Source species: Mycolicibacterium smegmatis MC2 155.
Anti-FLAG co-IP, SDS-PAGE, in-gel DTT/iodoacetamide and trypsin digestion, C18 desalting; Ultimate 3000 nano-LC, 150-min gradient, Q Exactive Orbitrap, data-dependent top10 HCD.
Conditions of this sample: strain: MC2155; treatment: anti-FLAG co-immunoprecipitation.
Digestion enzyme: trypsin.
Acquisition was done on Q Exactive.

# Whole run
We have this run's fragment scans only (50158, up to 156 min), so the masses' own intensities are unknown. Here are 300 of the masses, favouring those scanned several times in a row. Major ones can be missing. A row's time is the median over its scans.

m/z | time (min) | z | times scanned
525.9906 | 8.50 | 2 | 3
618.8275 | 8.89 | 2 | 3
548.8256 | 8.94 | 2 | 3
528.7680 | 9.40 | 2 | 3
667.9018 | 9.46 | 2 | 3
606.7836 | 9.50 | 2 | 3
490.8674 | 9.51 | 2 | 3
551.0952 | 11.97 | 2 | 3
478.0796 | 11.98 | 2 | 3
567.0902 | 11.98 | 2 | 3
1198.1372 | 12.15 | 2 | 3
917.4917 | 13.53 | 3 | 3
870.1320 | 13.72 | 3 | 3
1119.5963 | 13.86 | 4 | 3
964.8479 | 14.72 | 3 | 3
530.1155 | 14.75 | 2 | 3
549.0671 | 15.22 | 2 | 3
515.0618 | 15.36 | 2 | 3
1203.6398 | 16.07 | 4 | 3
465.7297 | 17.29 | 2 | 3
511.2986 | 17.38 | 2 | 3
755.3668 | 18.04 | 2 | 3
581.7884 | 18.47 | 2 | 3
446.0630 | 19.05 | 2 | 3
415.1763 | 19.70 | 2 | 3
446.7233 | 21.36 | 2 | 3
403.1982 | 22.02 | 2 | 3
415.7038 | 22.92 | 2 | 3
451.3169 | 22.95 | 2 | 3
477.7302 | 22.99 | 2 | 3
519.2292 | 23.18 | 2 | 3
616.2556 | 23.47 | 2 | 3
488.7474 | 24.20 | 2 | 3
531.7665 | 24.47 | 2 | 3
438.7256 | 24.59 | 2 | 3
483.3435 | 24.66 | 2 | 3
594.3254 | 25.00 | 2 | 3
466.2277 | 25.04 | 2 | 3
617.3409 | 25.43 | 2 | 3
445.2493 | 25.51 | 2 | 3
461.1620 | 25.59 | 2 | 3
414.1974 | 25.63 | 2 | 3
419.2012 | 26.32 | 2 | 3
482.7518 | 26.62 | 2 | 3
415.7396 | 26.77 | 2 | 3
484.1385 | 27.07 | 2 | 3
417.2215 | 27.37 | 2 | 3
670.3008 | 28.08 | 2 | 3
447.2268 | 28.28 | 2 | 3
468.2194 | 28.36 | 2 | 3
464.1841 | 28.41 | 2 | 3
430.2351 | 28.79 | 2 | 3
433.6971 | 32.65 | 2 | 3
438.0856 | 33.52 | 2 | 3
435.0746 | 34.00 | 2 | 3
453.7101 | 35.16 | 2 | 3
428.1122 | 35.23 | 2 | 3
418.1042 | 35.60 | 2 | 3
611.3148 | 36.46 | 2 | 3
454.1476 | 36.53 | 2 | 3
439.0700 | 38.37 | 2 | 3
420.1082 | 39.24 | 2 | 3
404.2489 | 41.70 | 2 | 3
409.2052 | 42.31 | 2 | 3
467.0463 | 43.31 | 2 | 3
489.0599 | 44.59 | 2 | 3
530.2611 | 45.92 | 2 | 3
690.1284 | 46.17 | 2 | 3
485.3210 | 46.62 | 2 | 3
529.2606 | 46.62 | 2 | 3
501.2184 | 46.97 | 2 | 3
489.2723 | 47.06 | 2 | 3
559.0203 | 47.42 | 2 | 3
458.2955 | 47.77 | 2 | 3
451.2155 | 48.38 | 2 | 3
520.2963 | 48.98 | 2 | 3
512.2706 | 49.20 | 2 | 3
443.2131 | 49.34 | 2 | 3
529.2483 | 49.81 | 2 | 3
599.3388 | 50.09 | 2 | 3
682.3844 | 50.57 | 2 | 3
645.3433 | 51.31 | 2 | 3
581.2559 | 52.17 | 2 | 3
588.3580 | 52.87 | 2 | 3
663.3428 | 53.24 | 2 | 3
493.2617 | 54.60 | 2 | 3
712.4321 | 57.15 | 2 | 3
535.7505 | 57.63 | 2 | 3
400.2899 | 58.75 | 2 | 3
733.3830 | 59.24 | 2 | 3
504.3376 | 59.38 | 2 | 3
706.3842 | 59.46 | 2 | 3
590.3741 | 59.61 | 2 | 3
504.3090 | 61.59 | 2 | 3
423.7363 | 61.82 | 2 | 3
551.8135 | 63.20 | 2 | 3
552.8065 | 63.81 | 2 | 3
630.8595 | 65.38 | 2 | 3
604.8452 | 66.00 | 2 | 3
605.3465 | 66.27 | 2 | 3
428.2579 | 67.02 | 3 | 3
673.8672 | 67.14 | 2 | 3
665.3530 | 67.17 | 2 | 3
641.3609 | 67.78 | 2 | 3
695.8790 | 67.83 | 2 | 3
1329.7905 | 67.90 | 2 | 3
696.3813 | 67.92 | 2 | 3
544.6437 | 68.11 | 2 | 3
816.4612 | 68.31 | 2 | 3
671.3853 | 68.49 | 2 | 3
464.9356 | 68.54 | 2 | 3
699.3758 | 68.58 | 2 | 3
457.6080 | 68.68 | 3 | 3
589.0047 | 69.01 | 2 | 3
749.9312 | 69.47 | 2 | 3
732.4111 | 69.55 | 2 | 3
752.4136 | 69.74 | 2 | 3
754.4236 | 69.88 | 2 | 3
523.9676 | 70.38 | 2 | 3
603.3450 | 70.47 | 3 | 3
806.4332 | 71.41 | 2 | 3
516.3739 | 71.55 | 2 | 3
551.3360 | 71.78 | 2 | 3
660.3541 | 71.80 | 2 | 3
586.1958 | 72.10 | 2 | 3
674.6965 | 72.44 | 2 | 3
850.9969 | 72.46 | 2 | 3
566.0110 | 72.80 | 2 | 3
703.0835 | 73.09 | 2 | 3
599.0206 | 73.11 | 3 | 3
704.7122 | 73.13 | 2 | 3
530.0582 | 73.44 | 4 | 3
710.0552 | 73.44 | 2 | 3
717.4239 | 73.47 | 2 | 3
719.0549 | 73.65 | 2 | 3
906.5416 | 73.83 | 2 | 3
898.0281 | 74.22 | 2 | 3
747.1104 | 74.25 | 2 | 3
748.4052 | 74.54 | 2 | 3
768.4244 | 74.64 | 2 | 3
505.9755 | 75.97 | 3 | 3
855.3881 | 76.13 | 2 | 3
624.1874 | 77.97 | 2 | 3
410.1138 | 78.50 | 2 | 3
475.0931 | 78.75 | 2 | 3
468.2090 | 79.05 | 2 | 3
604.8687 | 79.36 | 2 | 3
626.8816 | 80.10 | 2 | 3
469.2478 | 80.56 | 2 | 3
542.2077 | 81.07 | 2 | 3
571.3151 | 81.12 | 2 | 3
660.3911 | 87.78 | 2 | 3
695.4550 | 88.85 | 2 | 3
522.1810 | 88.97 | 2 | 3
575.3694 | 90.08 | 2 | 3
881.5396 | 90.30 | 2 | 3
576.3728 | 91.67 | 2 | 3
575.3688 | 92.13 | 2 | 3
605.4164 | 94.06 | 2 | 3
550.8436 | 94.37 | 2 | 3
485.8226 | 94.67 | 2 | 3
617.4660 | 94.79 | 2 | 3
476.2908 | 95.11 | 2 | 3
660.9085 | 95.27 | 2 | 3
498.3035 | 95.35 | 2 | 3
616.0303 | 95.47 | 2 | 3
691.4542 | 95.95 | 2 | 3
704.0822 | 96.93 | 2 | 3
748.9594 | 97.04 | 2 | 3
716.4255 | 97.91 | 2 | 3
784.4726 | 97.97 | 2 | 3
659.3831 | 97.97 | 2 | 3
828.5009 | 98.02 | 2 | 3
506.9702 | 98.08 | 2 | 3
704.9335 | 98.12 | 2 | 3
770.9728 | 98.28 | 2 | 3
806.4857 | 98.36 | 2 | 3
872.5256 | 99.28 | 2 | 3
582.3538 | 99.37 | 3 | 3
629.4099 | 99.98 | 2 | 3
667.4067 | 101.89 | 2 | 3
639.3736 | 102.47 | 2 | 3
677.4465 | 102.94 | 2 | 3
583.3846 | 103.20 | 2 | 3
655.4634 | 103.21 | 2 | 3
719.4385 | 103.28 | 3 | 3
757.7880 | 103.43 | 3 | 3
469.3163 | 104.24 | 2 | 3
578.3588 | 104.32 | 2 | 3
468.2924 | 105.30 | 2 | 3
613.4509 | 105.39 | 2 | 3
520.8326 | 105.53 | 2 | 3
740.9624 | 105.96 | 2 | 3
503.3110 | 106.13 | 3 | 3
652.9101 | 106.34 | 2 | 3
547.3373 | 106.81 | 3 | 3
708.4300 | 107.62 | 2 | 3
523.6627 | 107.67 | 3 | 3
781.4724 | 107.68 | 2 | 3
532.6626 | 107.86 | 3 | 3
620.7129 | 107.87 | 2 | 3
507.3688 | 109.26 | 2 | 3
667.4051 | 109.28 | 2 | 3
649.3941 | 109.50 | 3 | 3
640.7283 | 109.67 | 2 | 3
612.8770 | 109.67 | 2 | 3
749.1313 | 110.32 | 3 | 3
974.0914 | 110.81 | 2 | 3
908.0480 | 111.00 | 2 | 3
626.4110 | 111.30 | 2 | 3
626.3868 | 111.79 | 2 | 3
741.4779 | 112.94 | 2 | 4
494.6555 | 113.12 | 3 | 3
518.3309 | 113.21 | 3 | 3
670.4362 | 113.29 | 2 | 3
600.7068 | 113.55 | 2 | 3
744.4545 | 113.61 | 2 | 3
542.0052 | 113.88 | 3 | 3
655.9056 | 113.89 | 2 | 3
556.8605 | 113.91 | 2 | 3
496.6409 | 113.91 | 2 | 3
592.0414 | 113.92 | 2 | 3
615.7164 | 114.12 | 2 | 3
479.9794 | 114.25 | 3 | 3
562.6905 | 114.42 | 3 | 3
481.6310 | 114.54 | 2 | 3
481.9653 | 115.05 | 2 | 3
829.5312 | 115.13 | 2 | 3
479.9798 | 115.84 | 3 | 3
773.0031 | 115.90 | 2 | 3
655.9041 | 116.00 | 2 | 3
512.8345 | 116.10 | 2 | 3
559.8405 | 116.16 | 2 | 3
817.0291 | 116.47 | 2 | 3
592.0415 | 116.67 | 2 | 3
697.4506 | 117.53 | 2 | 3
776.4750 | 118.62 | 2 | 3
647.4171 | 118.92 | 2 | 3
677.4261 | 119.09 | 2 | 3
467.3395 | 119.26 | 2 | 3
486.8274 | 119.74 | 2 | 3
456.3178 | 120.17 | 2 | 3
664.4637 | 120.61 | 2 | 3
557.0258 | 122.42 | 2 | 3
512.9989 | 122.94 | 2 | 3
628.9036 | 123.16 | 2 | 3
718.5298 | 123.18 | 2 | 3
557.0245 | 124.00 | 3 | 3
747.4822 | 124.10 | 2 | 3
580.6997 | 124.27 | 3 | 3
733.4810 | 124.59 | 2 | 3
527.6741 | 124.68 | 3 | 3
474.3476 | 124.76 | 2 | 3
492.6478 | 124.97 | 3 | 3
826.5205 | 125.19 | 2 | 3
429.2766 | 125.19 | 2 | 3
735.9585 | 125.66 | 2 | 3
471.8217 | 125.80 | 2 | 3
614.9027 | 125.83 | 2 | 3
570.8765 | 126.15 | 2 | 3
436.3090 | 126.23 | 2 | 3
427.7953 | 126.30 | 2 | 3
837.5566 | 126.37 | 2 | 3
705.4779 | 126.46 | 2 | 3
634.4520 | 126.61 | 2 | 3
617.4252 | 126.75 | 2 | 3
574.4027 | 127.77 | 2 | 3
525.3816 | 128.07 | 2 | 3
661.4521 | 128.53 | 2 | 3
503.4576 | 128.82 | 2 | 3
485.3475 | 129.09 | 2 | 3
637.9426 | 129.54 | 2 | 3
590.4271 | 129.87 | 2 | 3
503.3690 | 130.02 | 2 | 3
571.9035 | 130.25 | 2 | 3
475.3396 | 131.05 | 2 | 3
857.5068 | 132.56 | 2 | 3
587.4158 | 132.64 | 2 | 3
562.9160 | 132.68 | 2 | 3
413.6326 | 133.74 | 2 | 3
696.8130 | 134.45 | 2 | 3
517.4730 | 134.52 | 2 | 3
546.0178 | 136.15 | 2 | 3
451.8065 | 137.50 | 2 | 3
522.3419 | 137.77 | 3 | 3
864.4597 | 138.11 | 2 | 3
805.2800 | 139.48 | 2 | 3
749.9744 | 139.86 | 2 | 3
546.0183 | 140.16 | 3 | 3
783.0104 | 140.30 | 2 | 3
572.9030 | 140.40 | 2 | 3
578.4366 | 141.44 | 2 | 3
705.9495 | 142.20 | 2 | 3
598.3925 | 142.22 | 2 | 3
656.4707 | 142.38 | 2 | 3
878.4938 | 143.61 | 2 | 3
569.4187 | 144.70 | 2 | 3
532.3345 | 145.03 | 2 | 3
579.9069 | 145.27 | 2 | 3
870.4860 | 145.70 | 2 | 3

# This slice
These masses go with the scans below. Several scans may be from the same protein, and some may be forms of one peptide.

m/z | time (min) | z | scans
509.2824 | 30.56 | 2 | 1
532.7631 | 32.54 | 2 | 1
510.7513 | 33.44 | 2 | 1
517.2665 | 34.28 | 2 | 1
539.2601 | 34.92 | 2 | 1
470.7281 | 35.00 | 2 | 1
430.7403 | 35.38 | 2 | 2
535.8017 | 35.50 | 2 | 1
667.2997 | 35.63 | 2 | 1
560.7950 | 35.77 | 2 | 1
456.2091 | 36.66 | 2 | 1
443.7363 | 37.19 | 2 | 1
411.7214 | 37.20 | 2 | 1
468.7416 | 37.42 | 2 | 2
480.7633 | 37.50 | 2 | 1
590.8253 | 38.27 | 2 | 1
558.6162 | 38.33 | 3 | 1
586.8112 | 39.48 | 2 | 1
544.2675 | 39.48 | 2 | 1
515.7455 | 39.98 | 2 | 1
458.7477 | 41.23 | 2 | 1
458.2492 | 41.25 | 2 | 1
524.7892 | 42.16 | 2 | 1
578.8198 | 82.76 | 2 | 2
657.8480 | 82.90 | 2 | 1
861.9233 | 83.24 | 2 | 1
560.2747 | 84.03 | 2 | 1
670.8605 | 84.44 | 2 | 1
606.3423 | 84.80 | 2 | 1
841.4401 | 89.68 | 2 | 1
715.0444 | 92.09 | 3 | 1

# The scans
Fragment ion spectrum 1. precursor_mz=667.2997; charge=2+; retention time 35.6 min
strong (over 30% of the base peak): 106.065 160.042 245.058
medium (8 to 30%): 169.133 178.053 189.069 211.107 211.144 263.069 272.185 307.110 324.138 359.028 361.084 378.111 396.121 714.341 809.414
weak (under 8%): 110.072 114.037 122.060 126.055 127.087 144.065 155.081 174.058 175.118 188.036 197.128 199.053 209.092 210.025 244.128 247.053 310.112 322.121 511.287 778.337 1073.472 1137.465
Peak annotations: 175.118 is y1 +R, 778.337 is y6, 1137.465 is y9 +TEE, 197.128 is b2 +PV, 714.341 is y6-CH4SO, 1073.472 is y9-CH4SO, 169.133 is a2
Hits:
#1 PVTEEPEEM[Oxidation]TR [35%]
From: 3-oxoacid CoA-transferase, A subunit (scoA, I7F9T4), if the peptide is right

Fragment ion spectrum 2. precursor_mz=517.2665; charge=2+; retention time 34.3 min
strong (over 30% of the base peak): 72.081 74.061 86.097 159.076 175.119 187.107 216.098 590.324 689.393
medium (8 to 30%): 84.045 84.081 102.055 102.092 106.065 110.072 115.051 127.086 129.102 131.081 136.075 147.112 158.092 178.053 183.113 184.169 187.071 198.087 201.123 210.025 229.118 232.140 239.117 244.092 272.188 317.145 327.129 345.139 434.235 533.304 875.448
Peak annotations: 175.119 is y1 +R, 232.140 is y2 +G, 434.235 is y4 +TT, 533.304 is y5 +V, 590.324 is y6 +G, 689.393 is y7 +V, 875.448 is y9 +GE, 159.076 is b2 +TG, 216.098 is b3 +G, 345.139 is b4 +E, 158.092 is y1-NH3, 198.087 is b3-H2O, 327.129 is b4-H2O, 74.061 is a1, 131.081 is a2, 317.145 is a4, 115.051 is int. GG, 183.113 is int. VT-H2O, 187.071 is int. GE, 201.123 is int. VT, 229.118 is int. EV, 244.092 is int. GGE, 72.081 is imm. V, 84.045 is imm. E-H2O, 102.055 is imm. E
Hits:
#1 TGGEVGVTTGR [99%]
From: Adenylosuccinate synthetase (purA, A0QQH7)

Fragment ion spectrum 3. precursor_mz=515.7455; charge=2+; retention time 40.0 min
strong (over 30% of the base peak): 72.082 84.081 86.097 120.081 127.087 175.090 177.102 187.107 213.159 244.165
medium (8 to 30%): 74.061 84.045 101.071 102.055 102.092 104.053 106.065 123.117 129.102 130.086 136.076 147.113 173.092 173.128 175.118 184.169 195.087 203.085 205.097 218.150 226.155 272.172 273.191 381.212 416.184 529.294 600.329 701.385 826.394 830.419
Peak annotations: 147.113 is y1 +K, 218.150 is y2 +A, 381.212 is y3 +Y, 826.394 is y8, 205.097 is b2 +GF, 129.102 is y1-H2O, 130.086 is y1-NH3, 177.102 is a2, 74.061 is imm. T, 84.045 is imm. E-H2O, 84.081 is imm. K-NH3, 102.055 is imm. E, 120.081 is imm. F, 136.076 is imm. Y
Hits:
#1 GFGSETAYAK [90%]
From: Broad-specificity linear acyl-CoA dehydrogenase FadE5 (fadE5, Q3L887)

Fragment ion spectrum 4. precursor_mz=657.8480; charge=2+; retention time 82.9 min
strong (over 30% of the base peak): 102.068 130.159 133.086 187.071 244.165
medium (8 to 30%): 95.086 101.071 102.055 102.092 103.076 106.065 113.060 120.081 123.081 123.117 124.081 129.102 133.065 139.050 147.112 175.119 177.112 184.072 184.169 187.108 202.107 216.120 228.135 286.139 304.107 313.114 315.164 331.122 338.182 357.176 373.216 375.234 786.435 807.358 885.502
Peak annotations: 147.112 is y1 +K, 244.165 is y2 +P, 786.435 is y7, 885.502 is y8 +V, 331.122 is b4, 129.102 is y1-H2O, 184.072 is b3-H2O, 313.114 is b4-H2O, 286.139 is int. GEV, 315.164 is int. SVQ, 357.176 is int. QID, 101.071 is imm. Q, 102.055 is imm. E
Hits:
#1 GSGEVVSVQIDPK [90%]
From: Nucleoid-associated protein MSMEG_6280 (MSMEG_6280, A0R5R1)

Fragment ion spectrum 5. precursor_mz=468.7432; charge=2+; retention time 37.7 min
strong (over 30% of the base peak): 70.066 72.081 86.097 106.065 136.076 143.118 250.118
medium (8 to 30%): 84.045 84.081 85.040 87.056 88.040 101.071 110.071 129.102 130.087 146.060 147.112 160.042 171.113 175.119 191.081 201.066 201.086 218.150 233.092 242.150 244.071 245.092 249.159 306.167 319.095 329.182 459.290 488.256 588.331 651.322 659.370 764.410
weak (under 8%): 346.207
Peak annotations: 147.112 is y1 +K, 218.150 is y2 +A, 346.207 is y3 +Q, 459.290 is y4 +L, 588.331 is y5 +E, 659.370 is y6 +A, 129.102 is y1-H2O, 130.087 is y1-NH3, 329.182 is y3-NH3, 87.056 is a1, 250.118 is a2, 84.045 is imm. E-H2O, 84.081 is imm. K-NH3, 86.097 is imm. L/I, 101.071 is imm. Q, 136.076 is imm. Y
Hits:
#1 NYAELQAK [99%]
From: Putative aminotransferase MSMEG_6286/MSMEI_6121 (MSMEG_6286, A0R5R7)

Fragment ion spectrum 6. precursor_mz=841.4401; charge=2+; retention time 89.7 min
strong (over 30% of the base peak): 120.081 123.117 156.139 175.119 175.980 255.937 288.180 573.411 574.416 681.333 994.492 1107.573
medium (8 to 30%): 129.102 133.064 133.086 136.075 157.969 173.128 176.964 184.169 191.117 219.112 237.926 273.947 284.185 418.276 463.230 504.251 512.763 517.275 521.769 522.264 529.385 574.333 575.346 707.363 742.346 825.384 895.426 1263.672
Peak annotations: 175.119 is y1 +R, 681.333 is y6, 895.426 is y8 +VD, 994.492 is y9 +V, 1107.573 is y10 +I, 1263.672 is y12 +GV, 219.112 is b2 +FA, 463.230 is y4-NH3, 191.117 is a2, 120.081 is imm. F
Hits:
#1 FAEAGVIVVDNSSAFR [85%]
From: Aspartate-semialdehyde dehydrogenase (asd, A0R5N7)

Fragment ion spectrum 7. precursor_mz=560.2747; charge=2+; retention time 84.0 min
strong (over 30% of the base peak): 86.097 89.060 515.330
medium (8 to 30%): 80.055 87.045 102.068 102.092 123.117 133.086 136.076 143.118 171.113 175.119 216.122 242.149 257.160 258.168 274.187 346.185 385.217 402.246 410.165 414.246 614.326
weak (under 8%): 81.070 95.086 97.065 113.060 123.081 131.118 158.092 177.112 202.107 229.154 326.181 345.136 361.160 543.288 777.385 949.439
Peak annotations: 175.119 is y1 +R, 414.246 is y4 +APA, 543.288 is y5 +E, 614.326 is y6 +A, 777.385 is y7 +Y, 949.439 is y9 +GD, 171.113 is b2 +GL, 158.092 is y1-NH3, 326.181 is y3-NH3, 143.118 is a2, 86.097 is imm. L/I, 136.076 is imm. Y
Hits:
#1 GLGDYAEAPAR [99%]
From: TROVE domain protein (MSMEI_1162, I7FFJ8)

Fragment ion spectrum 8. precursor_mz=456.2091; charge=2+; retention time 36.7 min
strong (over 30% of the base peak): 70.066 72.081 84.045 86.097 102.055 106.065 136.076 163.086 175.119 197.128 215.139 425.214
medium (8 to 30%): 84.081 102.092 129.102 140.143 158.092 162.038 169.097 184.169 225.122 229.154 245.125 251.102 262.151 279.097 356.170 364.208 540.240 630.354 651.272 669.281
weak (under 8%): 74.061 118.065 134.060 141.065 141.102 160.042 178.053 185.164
Peak annotations: 175.119 is y1 +R, 262.151 is y2 +S, 425.214 is y3 +Y, 540.240 is y4 +D, 669.281 is y5 +E, 158.092 is y1-NH3, 245.125 is y2-NH3, 651.272 is y5-H2O, 225.122 is b2-H2O, 102.055 is a1, 215.139 is a2, 251.102 is int. YS, 279.097 is int. DY, 84.045 is imm. E-H2O, 86.097 is imm. L/I, 136.076 is imm. Y
Hits:
#1 ELEDYSR [99%]
From: Threonine--tRNA ligase (thrS, A0QWG2)

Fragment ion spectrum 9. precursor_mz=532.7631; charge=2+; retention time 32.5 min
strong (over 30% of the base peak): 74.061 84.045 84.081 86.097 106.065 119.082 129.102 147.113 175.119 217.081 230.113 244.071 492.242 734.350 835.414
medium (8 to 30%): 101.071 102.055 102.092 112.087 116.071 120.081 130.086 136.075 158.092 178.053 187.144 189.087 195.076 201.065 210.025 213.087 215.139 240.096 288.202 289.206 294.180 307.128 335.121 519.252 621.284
Peak annotations: 175.119 is y1 +R, 492.242 is y4 +STE, 621.284 is y5 +E, 835.414 is y7 +TL, 230.113 is b2 +TQ, 158.092 is y1-NH3, 213.087 is b2-NH3, 74.061 is a1, 84.045 is imm. E-H2O, 86.097 is imm. L/I, 101.071 is imm. Q, 102.055 is imm. E, 112.087 is imm. R-NH3
Hits:
#1 TQTLESTER [98%]
From: Alkylhydroperoxidase AhpD core (MSMEI_6202, I7FUP6)

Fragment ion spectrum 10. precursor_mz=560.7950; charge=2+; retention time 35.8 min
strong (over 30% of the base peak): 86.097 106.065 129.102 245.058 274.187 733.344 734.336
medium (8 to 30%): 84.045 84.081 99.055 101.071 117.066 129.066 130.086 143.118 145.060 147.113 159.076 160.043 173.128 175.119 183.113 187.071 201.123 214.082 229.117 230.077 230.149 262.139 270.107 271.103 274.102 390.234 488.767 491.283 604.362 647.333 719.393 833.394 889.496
Peak annotations: 147.113 is y1 +K, 262.139 is y2 +D, 390.234 is y3 +K, 491.283 is y4 +T, 604.362 is y5 +L, 719.393 is y6 +D, 889.496 is y8 +GI, 488.767 is y9²⁺ +S, 145.060 is b2 +GS, 129.102 is y1-H2O, 130.086 is y1-NH3, 214.082 is b3-H2O, 271.103 is b4-H2O, 117.066 is a2, 84.081 is imm. K-NH3, 86.097 is imm. L/I
Hits:
#1 GSSGIDLTKDK [99%]
From: Chaperone protein DnaK (dnaK, A0QQC8)

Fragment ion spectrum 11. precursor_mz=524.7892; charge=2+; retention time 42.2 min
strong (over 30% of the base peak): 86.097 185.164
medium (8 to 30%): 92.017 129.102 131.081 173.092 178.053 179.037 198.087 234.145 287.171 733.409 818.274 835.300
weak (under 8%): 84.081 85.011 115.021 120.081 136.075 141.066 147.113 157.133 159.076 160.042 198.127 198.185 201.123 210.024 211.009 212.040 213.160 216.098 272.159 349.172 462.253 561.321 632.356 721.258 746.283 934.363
Peak annotations: 147.113 is y1 +K, 234.145 is y2 +S, 349.172 is y3 +D, 462.253 is y4 +I, 561.321 is y5 +V, 632.356 is y6 +A, 733.409 is y7 +T, 159.076 is b2 +AS, 216.098 is b3 +G, 129.102 is y1-H2O, 272.159 is y5-H2O²⁺, 141.066 is b2-H2O, 198.087 is b3-H2O, 131.081 is a2, 173.092 is int. TA, 185.164 is int. VI-CO, 201.123 is int. VT, 213.160 is int. VI, 84.081 is imm. K-NH3, 86.097 is imm. L/I
Hits:
#1 ASGVTAVIDSK isolated at M+1 [99%]
From: Selenide, water dikinase (selD, I7G6L5)

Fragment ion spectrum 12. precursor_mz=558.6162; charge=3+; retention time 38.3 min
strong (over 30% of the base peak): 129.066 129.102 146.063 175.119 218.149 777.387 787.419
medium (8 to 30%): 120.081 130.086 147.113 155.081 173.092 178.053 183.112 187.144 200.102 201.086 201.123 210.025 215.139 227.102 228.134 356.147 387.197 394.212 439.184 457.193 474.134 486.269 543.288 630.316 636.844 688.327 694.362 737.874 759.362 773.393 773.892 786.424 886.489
Peak annotations: 147.113 is y1 +K, 218.149 is y2 +A, 787.419 is y7, 394.212 is y7²⁺, 886.489 is y8 +V, 636.844 is y13²⁺, 694.362 is y14²⁺ +D, 737.874 is y15²⁺ +S, 773.393 is y16²⁺ +A, 129.066 is b2 +GA, 200.102 is b3 +A, 129.102 is y1-H2O, 130.086 is y1-NH3, 201.123 is y2-NH3, 187.144 is int. TL-CO, 215.139 is int. TL, 227.102 is int. PE, 356.147 is int. PEE, 457.193 is int. PEET, 773.892 is y16²⁺ isotope
Hits:
#1 GAASDGGGSKVPEETLAK [90%]
From: Chaperone protein DnaK (dnaK, A0QQC8)

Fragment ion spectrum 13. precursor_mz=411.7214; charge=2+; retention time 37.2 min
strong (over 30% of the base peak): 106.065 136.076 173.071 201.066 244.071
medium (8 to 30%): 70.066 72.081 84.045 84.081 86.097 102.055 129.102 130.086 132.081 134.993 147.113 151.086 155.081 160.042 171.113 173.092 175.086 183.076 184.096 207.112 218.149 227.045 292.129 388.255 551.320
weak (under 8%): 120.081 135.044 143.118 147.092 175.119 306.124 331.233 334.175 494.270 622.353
Peak annotations: 147.113 is y1 +K, 218.149 is y2 +A, 331.233 is y3 +L, 388.255 is y4 +G, 551.320 is y5 +Y, 622.353 is y6 +A, 129.102 is y1-H2O, 130.086 is y1-NH3, 183.076 is b2-H2O, 102.055 is a1, 173.092 is a2, 292.129 is int. AYG, 334.175 is int. YGL, 84.045 is imm. E-H2O, 84.081 is imm. K-NH3, 86.097 is imm. L/I, 136.076 is imm. Y
Hits:
#1 EAAYGLAK [99%]
From: Phosphoribosylamine--glycine ligase (purD, I7GFT2)

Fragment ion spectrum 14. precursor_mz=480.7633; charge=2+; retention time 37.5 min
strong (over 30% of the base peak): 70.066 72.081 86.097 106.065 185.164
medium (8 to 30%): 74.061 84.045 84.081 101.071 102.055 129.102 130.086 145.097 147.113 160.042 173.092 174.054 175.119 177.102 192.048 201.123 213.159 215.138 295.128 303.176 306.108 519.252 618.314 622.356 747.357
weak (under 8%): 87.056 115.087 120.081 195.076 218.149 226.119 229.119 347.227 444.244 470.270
Peak annotations: 175.119 is y1 +R, 303.176 is y3 +AG, 519.252 is y5 +SE, 618.314 is y6 +V, 747.357 is y7 +E, 213.159 is b2 +IV, 185.164 is a2, 72.081 is imm. V, 84.045 is imm. E-H2O, 86.097 is imm. L/I, 102.055 is imm. E
Hits:
#1 IVEVSEAGR isolated at M+1 [80%]
From: TROVE domain protein (MSMEI_1162, I7FFJ8), if the peptide is right

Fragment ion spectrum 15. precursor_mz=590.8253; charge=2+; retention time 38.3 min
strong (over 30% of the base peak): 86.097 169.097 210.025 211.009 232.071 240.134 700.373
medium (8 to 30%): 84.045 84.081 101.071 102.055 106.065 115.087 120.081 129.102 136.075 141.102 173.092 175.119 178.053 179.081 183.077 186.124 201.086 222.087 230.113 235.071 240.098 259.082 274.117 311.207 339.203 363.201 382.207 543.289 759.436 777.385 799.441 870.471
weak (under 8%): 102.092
Peak annotations: 175.119 is y1 +R, 700.373 is y7, 799.441 is y8 +V, 870.471 is y9 +A, 240.134 is b3 +AAP, 382.207 is b5 +AA, 115.087 is a2, 230.113 is int. SAA, 339.203 is int. PAAV, 84.045 is imm. Q-NH3, 101.071 is imm. Q
Hits:
#1 AAPAAVPSAAQAR [90%]
From: non-specific serine/threonine protein kinase (pknA, I7F4E4)

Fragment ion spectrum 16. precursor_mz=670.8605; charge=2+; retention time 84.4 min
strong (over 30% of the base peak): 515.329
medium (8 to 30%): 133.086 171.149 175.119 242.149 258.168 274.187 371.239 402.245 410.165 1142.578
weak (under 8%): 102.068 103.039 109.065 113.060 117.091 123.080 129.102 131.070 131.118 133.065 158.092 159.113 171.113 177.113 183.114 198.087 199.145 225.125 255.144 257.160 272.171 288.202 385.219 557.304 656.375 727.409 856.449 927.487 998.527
Peak annotations: 175.119 is y1 +R, 272.171 is y2 +P, 371.239 is y3 +V, 557.304 is y5 +AD, 656.375 is y6 +V, 727.409 is y7 +A, 856.449 is y8 +E, 927.487 is y9 +A, 998.527 is y10 +A, 1142.578 is y12 +GS, 199.145 is b2 +VV, 158.092 is y1-NH3, 255.144 is y2-NH3, 171.149 is a2, 242.149 is int. AVA
Hits:
#1 VVGSAAEAVADVPR [99%]
From: 3-oxoacid CoA-transferase, A subunit (scoA, I7F9T4)

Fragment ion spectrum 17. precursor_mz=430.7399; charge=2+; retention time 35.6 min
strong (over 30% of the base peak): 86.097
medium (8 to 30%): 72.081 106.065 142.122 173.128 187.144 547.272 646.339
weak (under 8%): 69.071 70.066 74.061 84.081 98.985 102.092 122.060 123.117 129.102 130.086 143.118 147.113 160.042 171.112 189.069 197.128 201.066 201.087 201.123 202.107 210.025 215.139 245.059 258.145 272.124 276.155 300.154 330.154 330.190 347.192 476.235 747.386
Peak annotations: 147.113 is y1 +K, 276.155 is y2 +E, 347.192 is y3 +A, 476.235 is y4 +E, 547.272 is y5 +A, 646.339 is y6 +V, 747.386 is y7 +T, 215.139 is b2 +IT, 129.102 is y1-H2O, 130.086 is y1-NH3, 258.145 is y2-H2O, 197.128 is b2-H2O, 187.144 is a2, 143.118 is int. VA-CO, 171.112 is int. VA, 173.128 is int. TV-CO, 201.087 is int. AE, 201.123 is int. TV, 272.124 is int. AEA, 300.154 is int. VAE, 72.081 is imm. V, 74.061 is imm. T, 84.081 is imm. K-NH3, 86.097 is imm. L/I
Hits:
#1 ITVAEAEK [99%]
From: 3-oxoacid CoA-transferase, A subunit (scoA, I7F9T4)

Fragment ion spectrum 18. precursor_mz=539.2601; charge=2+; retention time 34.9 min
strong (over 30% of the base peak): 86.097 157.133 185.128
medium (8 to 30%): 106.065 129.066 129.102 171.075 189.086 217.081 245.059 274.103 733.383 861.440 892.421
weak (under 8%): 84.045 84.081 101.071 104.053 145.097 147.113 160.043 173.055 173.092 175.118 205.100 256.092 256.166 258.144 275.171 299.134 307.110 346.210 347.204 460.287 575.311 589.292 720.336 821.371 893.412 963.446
Peak annotations: 175.118 is y1 +R, 347.204 is y3 +AT, 460.287 is y4 +I, 575.311 is y5 +D, 733.383 is y7 +GT, 861.440 is y9 +GA, 217.081 is b2 +TD, 274.103 is b3 +G, 256.092 is b3-H2O, 189.086 is a2, 101.071 is int. GA-CO, 129.066 is int. GA, 145.097 is int. AT-CO, 157.133 is int. IA-CO, 173.055 is int. DG, 173.092 is int. AT, 185.128 is int. IA, 86.097 is imm. L/I
Hits:
#1 TDGAGTDIATR [99%]
From: Glycine dehydrogenase (decarboxylating) (gcvP, A0QYF7)

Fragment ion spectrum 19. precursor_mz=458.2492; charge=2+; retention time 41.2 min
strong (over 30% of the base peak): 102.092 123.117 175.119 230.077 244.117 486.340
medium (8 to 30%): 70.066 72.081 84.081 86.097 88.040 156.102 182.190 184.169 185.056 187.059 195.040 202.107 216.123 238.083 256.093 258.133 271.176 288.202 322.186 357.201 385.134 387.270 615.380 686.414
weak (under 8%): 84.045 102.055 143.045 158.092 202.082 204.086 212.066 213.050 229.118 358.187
Peak annotations: 175.119 is y1 +R, 288.202 is y2 +L, 387.270 is y3 +V, 486.340 is y4 +V, 615.380 is y5 +E, 686.414 is y6 +A, 230.077 is b2 +DN, 158.092 is y1-NH3, 271.176 is y2-NH3, 212.066 is b2-H2O, 213.050 is b2-NH3, 88.040 is a1, 202.082 is a2, 72.081 is imm. V, 84.045 is imm. E-H2O, 86.097 is imm. L/I, 102.055 is imm. E
Hits:
#1 DNAEVVLR [98%]
From: TROVE domain protein (MSMEI_1162, I7FFJ8)

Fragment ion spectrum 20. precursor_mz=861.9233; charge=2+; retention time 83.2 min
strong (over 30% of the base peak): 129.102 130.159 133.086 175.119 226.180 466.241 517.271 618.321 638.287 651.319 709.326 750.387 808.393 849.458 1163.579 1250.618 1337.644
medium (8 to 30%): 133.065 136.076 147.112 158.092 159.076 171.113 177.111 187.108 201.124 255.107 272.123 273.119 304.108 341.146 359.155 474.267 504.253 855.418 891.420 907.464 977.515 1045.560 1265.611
Peak annotations: 175.119 is y1 +R, 504.253 is y5, 651.319 is y6 +F, 750.387 is y7 +V, 849.458 is y8 +V, 977.515 is y9 +Q, 1163.579 is y11 +GE, 1250.618 is y12 +S, 1337.644 is y13 +S, 171.113 is b2 +IG, 158.092 is y1-NH3, 255.107 is int. NAS-H2O, 273.119 is int. NAS, 474.267 is int. QVVF
Hits:
#1 IGGSASSGEQVVFNASGR [99%]
From: DNA topoisomerase 1 (topA, A0R5D9)

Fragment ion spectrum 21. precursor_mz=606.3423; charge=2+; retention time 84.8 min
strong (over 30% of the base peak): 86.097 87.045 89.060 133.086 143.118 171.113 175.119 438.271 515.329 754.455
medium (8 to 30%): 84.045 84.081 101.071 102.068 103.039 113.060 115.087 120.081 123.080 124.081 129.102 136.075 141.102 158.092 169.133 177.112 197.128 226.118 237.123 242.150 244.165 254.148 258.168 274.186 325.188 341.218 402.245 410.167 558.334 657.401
Peak annotations: 175.119 is y1 +R, 558.334 is y5, 657.401 is y6 +V, 754.455 is y7 +P, 171.113 is b2 +VA, 242.150 is b3 +A, 158.092 is y1-NH3, 325.188 is b4-H2O, 143.118 is a2, 254.148 is int. PVG, 86.097 is imm. L/I
Hits:
#1 VAATDPVGLVNR [98%]
From: TROVE domain protein (MSMEI_1162, I7FFJ8)

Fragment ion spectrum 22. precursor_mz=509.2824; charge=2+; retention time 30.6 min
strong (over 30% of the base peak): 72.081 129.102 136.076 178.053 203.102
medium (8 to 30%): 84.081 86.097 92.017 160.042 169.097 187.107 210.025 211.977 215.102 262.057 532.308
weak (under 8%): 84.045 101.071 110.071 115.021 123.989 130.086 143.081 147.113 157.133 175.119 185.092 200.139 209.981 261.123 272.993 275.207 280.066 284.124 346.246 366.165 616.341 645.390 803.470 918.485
Peak annotations: 147.113 is y1 +K, 275.207 is y2 +K, 346.246 is y3 +A, 532.308 is y5 +AD, 645.390 is y6 +I, 918.485 is y9 +DSA, 215.102 is b2 +VD, 129.102 is y1-H2O, 130.086 is y1-NH3, 284.124 is b3-H2O, 187.107 is a2, 72.081 is imm. V, 84.081 is imm. K-NH3, 86.097 is imm. L/I
Hits:
#1 VDSAIADAKK [99%]
From: Chaperone protein DnaK (dnaK, A0QQC8)

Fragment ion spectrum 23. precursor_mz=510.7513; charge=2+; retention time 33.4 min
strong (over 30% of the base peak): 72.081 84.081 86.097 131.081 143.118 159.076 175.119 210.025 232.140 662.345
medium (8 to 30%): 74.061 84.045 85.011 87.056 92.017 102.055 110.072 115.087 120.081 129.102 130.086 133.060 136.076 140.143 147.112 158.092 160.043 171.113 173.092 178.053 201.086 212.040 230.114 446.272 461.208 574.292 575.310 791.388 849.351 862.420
Peak annotations: 175.119 is y1 +R, 446.272 is y4 +SLA, 575.310 is y5 +E, 662.345 is y6 +S, 791.388 is y7 +E, 862.420 is y8 +A, 159.076 is b2 +SA, 230.114 is b3 +A, 158.092 is y1-NH3, 131.081 is a2, 84.045 is imm. E-H2O, 86.097 is imm. L/I, 102.055 is imm. E
Hits:
#1 SAAESESLAR [99%]
From: Glycerol kinase (glpK, I7FVN6)

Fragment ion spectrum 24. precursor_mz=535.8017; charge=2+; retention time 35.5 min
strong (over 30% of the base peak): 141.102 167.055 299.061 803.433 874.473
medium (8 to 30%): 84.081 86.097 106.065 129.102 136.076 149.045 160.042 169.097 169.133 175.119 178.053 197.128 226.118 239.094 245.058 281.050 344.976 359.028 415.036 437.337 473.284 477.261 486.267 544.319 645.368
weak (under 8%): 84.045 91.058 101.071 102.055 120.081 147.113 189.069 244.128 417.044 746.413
Peak annotations: 175.119 is y1 +R, 473.284 is y5, 544.319 is y6 +A, 645.368 is y7 +T, 746.413 is y8 +T, 803.433 is y9 +G, 874.473 is y10 +A, 486.267 is y11²⁺ +P, 197.128 is b2 +VP, 477.261 is y11-H2O²⁺, 169.133 is a2, 226.118 is int. PAG
Hits:
#1 VPAGTTAGAAVR [99%]
From: Threonine--tRNA ligase (thrS, A0QWG2)

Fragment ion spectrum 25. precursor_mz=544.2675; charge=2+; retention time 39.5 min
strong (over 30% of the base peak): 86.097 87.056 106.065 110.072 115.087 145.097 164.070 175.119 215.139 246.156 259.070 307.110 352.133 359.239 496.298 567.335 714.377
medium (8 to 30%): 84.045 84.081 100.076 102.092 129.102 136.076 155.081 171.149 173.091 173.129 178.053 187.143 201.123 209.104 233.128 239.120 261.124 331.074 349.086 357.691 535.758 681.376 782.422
Peak annotations: 175.119 is y1 +R, 246.156 is y2 +A, 359.239 is y3 +L, 496.298 is y4 +H, 567.335 is y5 +A, 681.376 is y6 +N, 782.422 is y7 +T, 164.070 is a1, 535.758 is parent-NH3²⁺, 86.097 is imm. L/I, 87.056 is imm. N, 110.072 is imm. H, 136.076 is imm. Y
Hits:
#1 [Formyl]-YNTNAHLAR [90%]
From: Glycerol kinase (glpK, I7FVN6)

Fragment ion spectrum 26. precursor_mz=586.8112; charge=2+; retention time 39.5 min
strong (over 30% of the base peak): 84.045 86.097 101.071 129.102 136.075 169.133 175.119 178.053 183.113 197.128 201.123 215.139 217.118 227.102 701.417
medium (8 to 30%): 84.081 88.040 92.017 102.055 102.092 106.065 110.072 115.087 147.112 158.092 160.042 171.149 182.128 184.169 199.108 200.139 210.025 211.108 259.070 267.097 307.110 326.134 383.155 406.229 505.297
Peak annotations: 147.112 is y1 +K, 406.229 is y4 +TSA, 505.297 is y5 +V, 701.417 is y7 +PV, 129.102 is y1-H2O, 200.139 is y2-H2O, 211.108 is b2-H2O, 326.134 is b3-H2O, 383.155 is b4-H2O, 102.055 is a1, 201.123 is a2, 84.045 is imm. E-H2O, 84.081 is imm. K-NH3, 88.040 is imm. D
Hits:
#1 EVDGAPVVTSAK [90%]
From: Large ribosomal subunit assembly factor BipA (typA, I7G6X1)

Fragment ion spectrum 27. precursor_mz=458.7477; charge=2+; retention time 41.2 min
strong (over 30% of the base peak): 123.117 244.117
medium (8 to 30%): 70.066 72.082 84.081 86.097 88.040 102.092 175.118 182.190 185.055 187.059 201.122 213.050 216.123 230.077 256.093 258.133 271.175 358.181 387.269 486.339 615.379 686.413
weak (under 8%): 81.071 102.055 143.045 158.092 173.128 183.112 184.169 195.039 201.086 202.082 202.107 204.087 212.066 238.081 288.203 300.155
Peak annotations: 175.118 is y1 +R, 288.203 is y2 +L, 387.269 is y3 +V, 486.339 is y4 +V, 615.379 is y5 +E, 686.413 is y6 +A, 230.077 is b2 +DN, 158.092 is y1-NH3, 271.175 is y2-NH3, 212.066 is b2-H2O, 213.050 is b2-NH3, 88.040 is a1, 202.082 is a2, 300.155 is int. AEV, 72.082 is imm. V, 86.097 is imm. L/I, 102.055 is imm. E
Hits:
#1 DNAEVVLR isolated at M+1 [99%]
From: TROVE domain protein (MSMEI_1162, I7FFJ8)

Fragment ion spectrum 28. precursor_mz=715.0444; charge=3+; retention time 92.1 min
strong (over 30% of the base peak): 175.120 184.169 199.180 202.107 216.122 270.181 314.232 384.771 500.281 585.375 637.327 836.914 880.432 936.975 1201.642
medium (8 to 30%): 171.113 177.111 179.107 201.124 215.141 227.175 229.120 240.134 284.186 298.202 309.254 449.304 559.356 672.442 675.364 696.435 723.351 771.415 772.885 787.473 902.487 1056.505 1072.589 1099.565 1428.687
Peak annotations: 175.120 is y1 +R, 637.327 is y11²⁺, 723.351 is y13²⁺ +GD, 772.885 is y14²⁺ +V, 836.914 is y16²⁺ +GA, 880.432 is y17²⁺ +S, 936.975 is y18²⁺ +L, 171.113 is b2 +LG, 270.181 is b3 +V, 1056.505 is y9-NH3
Hits:
#1 LGVLSGAVGDTVAEQLADRDR isolated at M+1 [90%]
From: TROVE domain protein (MSMEI_1162, I7FFJ8)

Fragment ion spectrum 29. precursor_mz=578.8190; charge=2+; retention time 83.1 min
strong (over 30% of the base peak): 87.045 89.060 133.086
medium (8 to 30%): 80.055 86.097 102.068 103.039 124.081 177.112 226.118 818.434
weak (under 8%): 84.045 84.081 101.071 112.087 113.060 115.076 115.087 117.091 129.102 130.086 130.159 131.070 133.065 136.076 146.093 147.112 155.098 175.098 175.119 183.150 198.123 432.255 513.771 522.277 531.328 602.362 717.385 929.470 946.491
Peak annotations: 175.119 is y1 +R, 432.255 is y4 +SVA, 531.328 is y5 +V, 602.362 is y6 +A, 717.385 is y7 +D, 818.434 is y8 +T, 946.491 is y9 +Q, 522.277 is y10²⁺ +P, 929.470 is y9-NH3, 513.771 is y10-NH3²⁺, 183.150 is a2, 84.045 is imm. Q-NH3, 86.097 is imm. L/I, 101.071 is imm. Q, 112.087 is imm. R-NH3
Hits:
#1 IPQTDAVSVAR [99%]
From: amidase (MSMEG_3970, A0QZC2)

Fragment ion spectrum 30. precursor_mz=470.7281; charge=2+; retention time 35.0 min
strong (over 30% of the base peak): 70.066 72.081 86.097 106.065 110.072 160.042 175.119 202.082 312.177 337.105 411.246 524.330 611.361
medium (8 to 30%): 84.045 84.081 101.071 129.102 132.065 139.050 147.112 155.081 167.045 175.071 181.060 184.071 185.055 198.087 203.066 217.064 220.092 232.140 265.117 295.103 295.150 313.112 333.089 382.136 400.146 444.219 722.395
Peak annotations: 175.119 is y1 +R, 232.140 is y2 +G, 444.219 is y4 +PD, 101.071 is a1, 70.066 is imm. P, 72.081 is imm. V, 84.045 is imm. Q-NH3
Hits:
#1 QDPGVPDGR [90%]
From: Aspartate-semialdehyde dehydrogenase (asd, A0R5N7)

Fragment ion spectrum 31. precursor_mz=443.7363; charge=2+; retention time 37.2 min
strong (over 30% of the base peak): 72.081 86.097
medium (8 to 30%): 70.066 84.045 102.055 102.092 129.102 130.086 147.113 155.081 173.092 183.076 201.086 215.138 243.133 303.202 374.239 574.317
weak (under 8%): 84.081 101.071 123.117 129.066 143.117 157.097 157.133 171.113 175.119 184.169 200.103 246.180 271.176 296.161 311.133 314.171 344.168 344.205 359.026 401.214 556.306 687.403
Peak annotations: 175.119 is y1 +R, 401.214 is y3 +PE, 157.097 is b2 +VG, 129.102 is a2, 70.066 is imm. P, 72.081 is imm. V, 84.045 is imm. E-H2O, 86.097 is imm. L/I, 102.055 is imm. E
Hits:
#1 VGDTLPER [80%]
From: MaoC family protein (MSMEG_1341, A0QS41), if the peptide is right

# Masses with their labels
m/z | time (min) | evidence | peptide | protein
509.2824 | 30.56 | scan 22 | VDSAIADAKK | dnaK
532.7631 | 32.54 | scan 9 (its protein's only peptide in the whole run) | TQTLESTER | Alkylhydroperoxidase AhpD core (I7FUP6) (rests on one peptide)
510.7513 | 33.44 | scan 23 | SAAESESLAR | glpK
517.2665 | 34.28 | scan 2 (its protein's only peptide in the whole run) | TGGEVGVTTGR | purA (rests on one peptide)
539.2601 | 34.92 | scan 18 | TDGAGTDIATR | gcvP
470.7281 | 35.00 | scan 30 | QDPGVPDGR | asd
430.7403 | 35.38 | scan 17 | ITVAEAEK | scoA
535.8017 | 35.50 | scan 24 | VPAGTTAGAAVR | thrS
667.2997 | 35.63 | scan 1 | PVTEEPEEM[Oxidation]TR (only a guess) | scoA, if the peptide is right
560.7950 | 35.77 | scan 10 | GSSGIDLTKDK | dnaK
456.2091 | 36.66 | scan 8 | ELEDYSR | thrS
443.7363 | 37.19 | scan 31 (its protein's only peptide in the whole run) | VGDTLPER (uncertain) | MaoC family protein (A0QS41), if the peptide is right (rests on one peptide)
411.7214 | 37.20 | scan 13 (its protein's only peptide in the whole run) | EAAYGLAK | purD (rests on one peptide)
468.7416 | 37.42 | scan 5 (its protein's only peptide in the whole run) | NYAELQAK | MSMEG_6286 (rests on one peptide)
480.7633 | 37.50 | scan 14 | IVEVSEAGR isolated at M+1 (uncertain) | TROVE domain protein (I7FFJ8), if the peptide is right
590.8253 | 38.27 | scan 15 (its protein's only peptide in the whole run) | AAPAAVPSAAQAR | pknA (rests on one peptide)
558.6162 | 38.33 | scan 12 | GAASDGGGSKVPEETLAK | dnaK
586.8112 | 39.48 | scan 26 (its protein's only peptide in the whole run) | EVDGAPVVTSAK | typA (rests on one peptide)
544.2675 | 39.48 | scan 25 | [Formyl]-YNTNAHLAR | glpK
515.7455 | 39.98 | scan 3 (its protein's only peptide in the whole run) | GFGSETAYAK | fadE5 (rests on one peptide)
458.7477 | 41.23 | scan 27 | DNAEVVLR isolated at M+1 | TROVE domain protein (I7FFJ8)
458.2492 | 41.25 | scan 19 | DNAEVVLR | TROVE domain protein (I7FFJ8)
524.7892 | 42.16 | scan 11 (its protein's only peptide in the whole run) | ASGVTAVIDSK isolated at M+1 | selD (rests on one peptide)
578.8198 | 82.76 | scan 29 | IPQTDAVSVAR | amidase (A0QZC2)
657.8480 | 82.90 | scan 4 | GSGEVVSVQIDPK | Nucleoid-associated protein MSMEG_6280 (A0R5R1)
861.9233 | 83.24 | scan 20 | IGGSASSGEQVVFNASGR | topA
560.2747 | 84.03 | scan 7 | GLGDYAEAPAR | TROVE domain protein (I7FFJ8)
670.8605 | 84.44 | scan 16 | VVGSAAEAVADVPR | scoA
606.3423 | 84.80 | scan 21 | VAATDPVGLVNR | TROVE domain protein (I7FFJ8)
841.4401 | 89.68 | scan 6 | FAEAGVIVVDNSSAFR | asd
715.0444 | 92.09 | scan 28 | LGVLSGAVGDTVAEQLADRDR isolated at M+1 | TROVE domain protein (I7FFJ8)

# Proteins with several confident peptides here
- Scans 6 and 30: 2 peptides of Aspartate-semialdehyde dehydrogenase (asd, A0R5N7). These scans cover residues 83-98 and 308-316 of its 346 residues.
- Scans 7, 19, 21, 27 and 28: 4 peptides of TROVE domain protein (MSMEI_1162, I7FFJ8). These scans cover residues 74-93, 218-228 and 322-342 of its 575 residues. Scan 14 may belong here too.
- Scans 8 and 24: 2 peptides of Threonine--tRNA ligase (thrS, A0QWG2). These scans cover residues 15-26 and 295-301 of its 684 residues.
- Scans 10, 12 and 22: 3 peptides of Chaperone protein DnaK (dnaK, A0QQC8). These scans cover residues 218-228 and 529-556 of its 622 residues.
- Scans 16 and 17: 2 peptides of 3-oxoacid CoA-transferase, A subunit (scoA, I7F9T4). These scans cover residues 6-19 and 204-211 of its 265 residues. Scan 1 may belong here too.
- Scans 23 and 25: 2 peptides of Glycerol kinase (glpK, I7FVN6). These scans cover residues 329-338 and 374-382 of its 505 residues.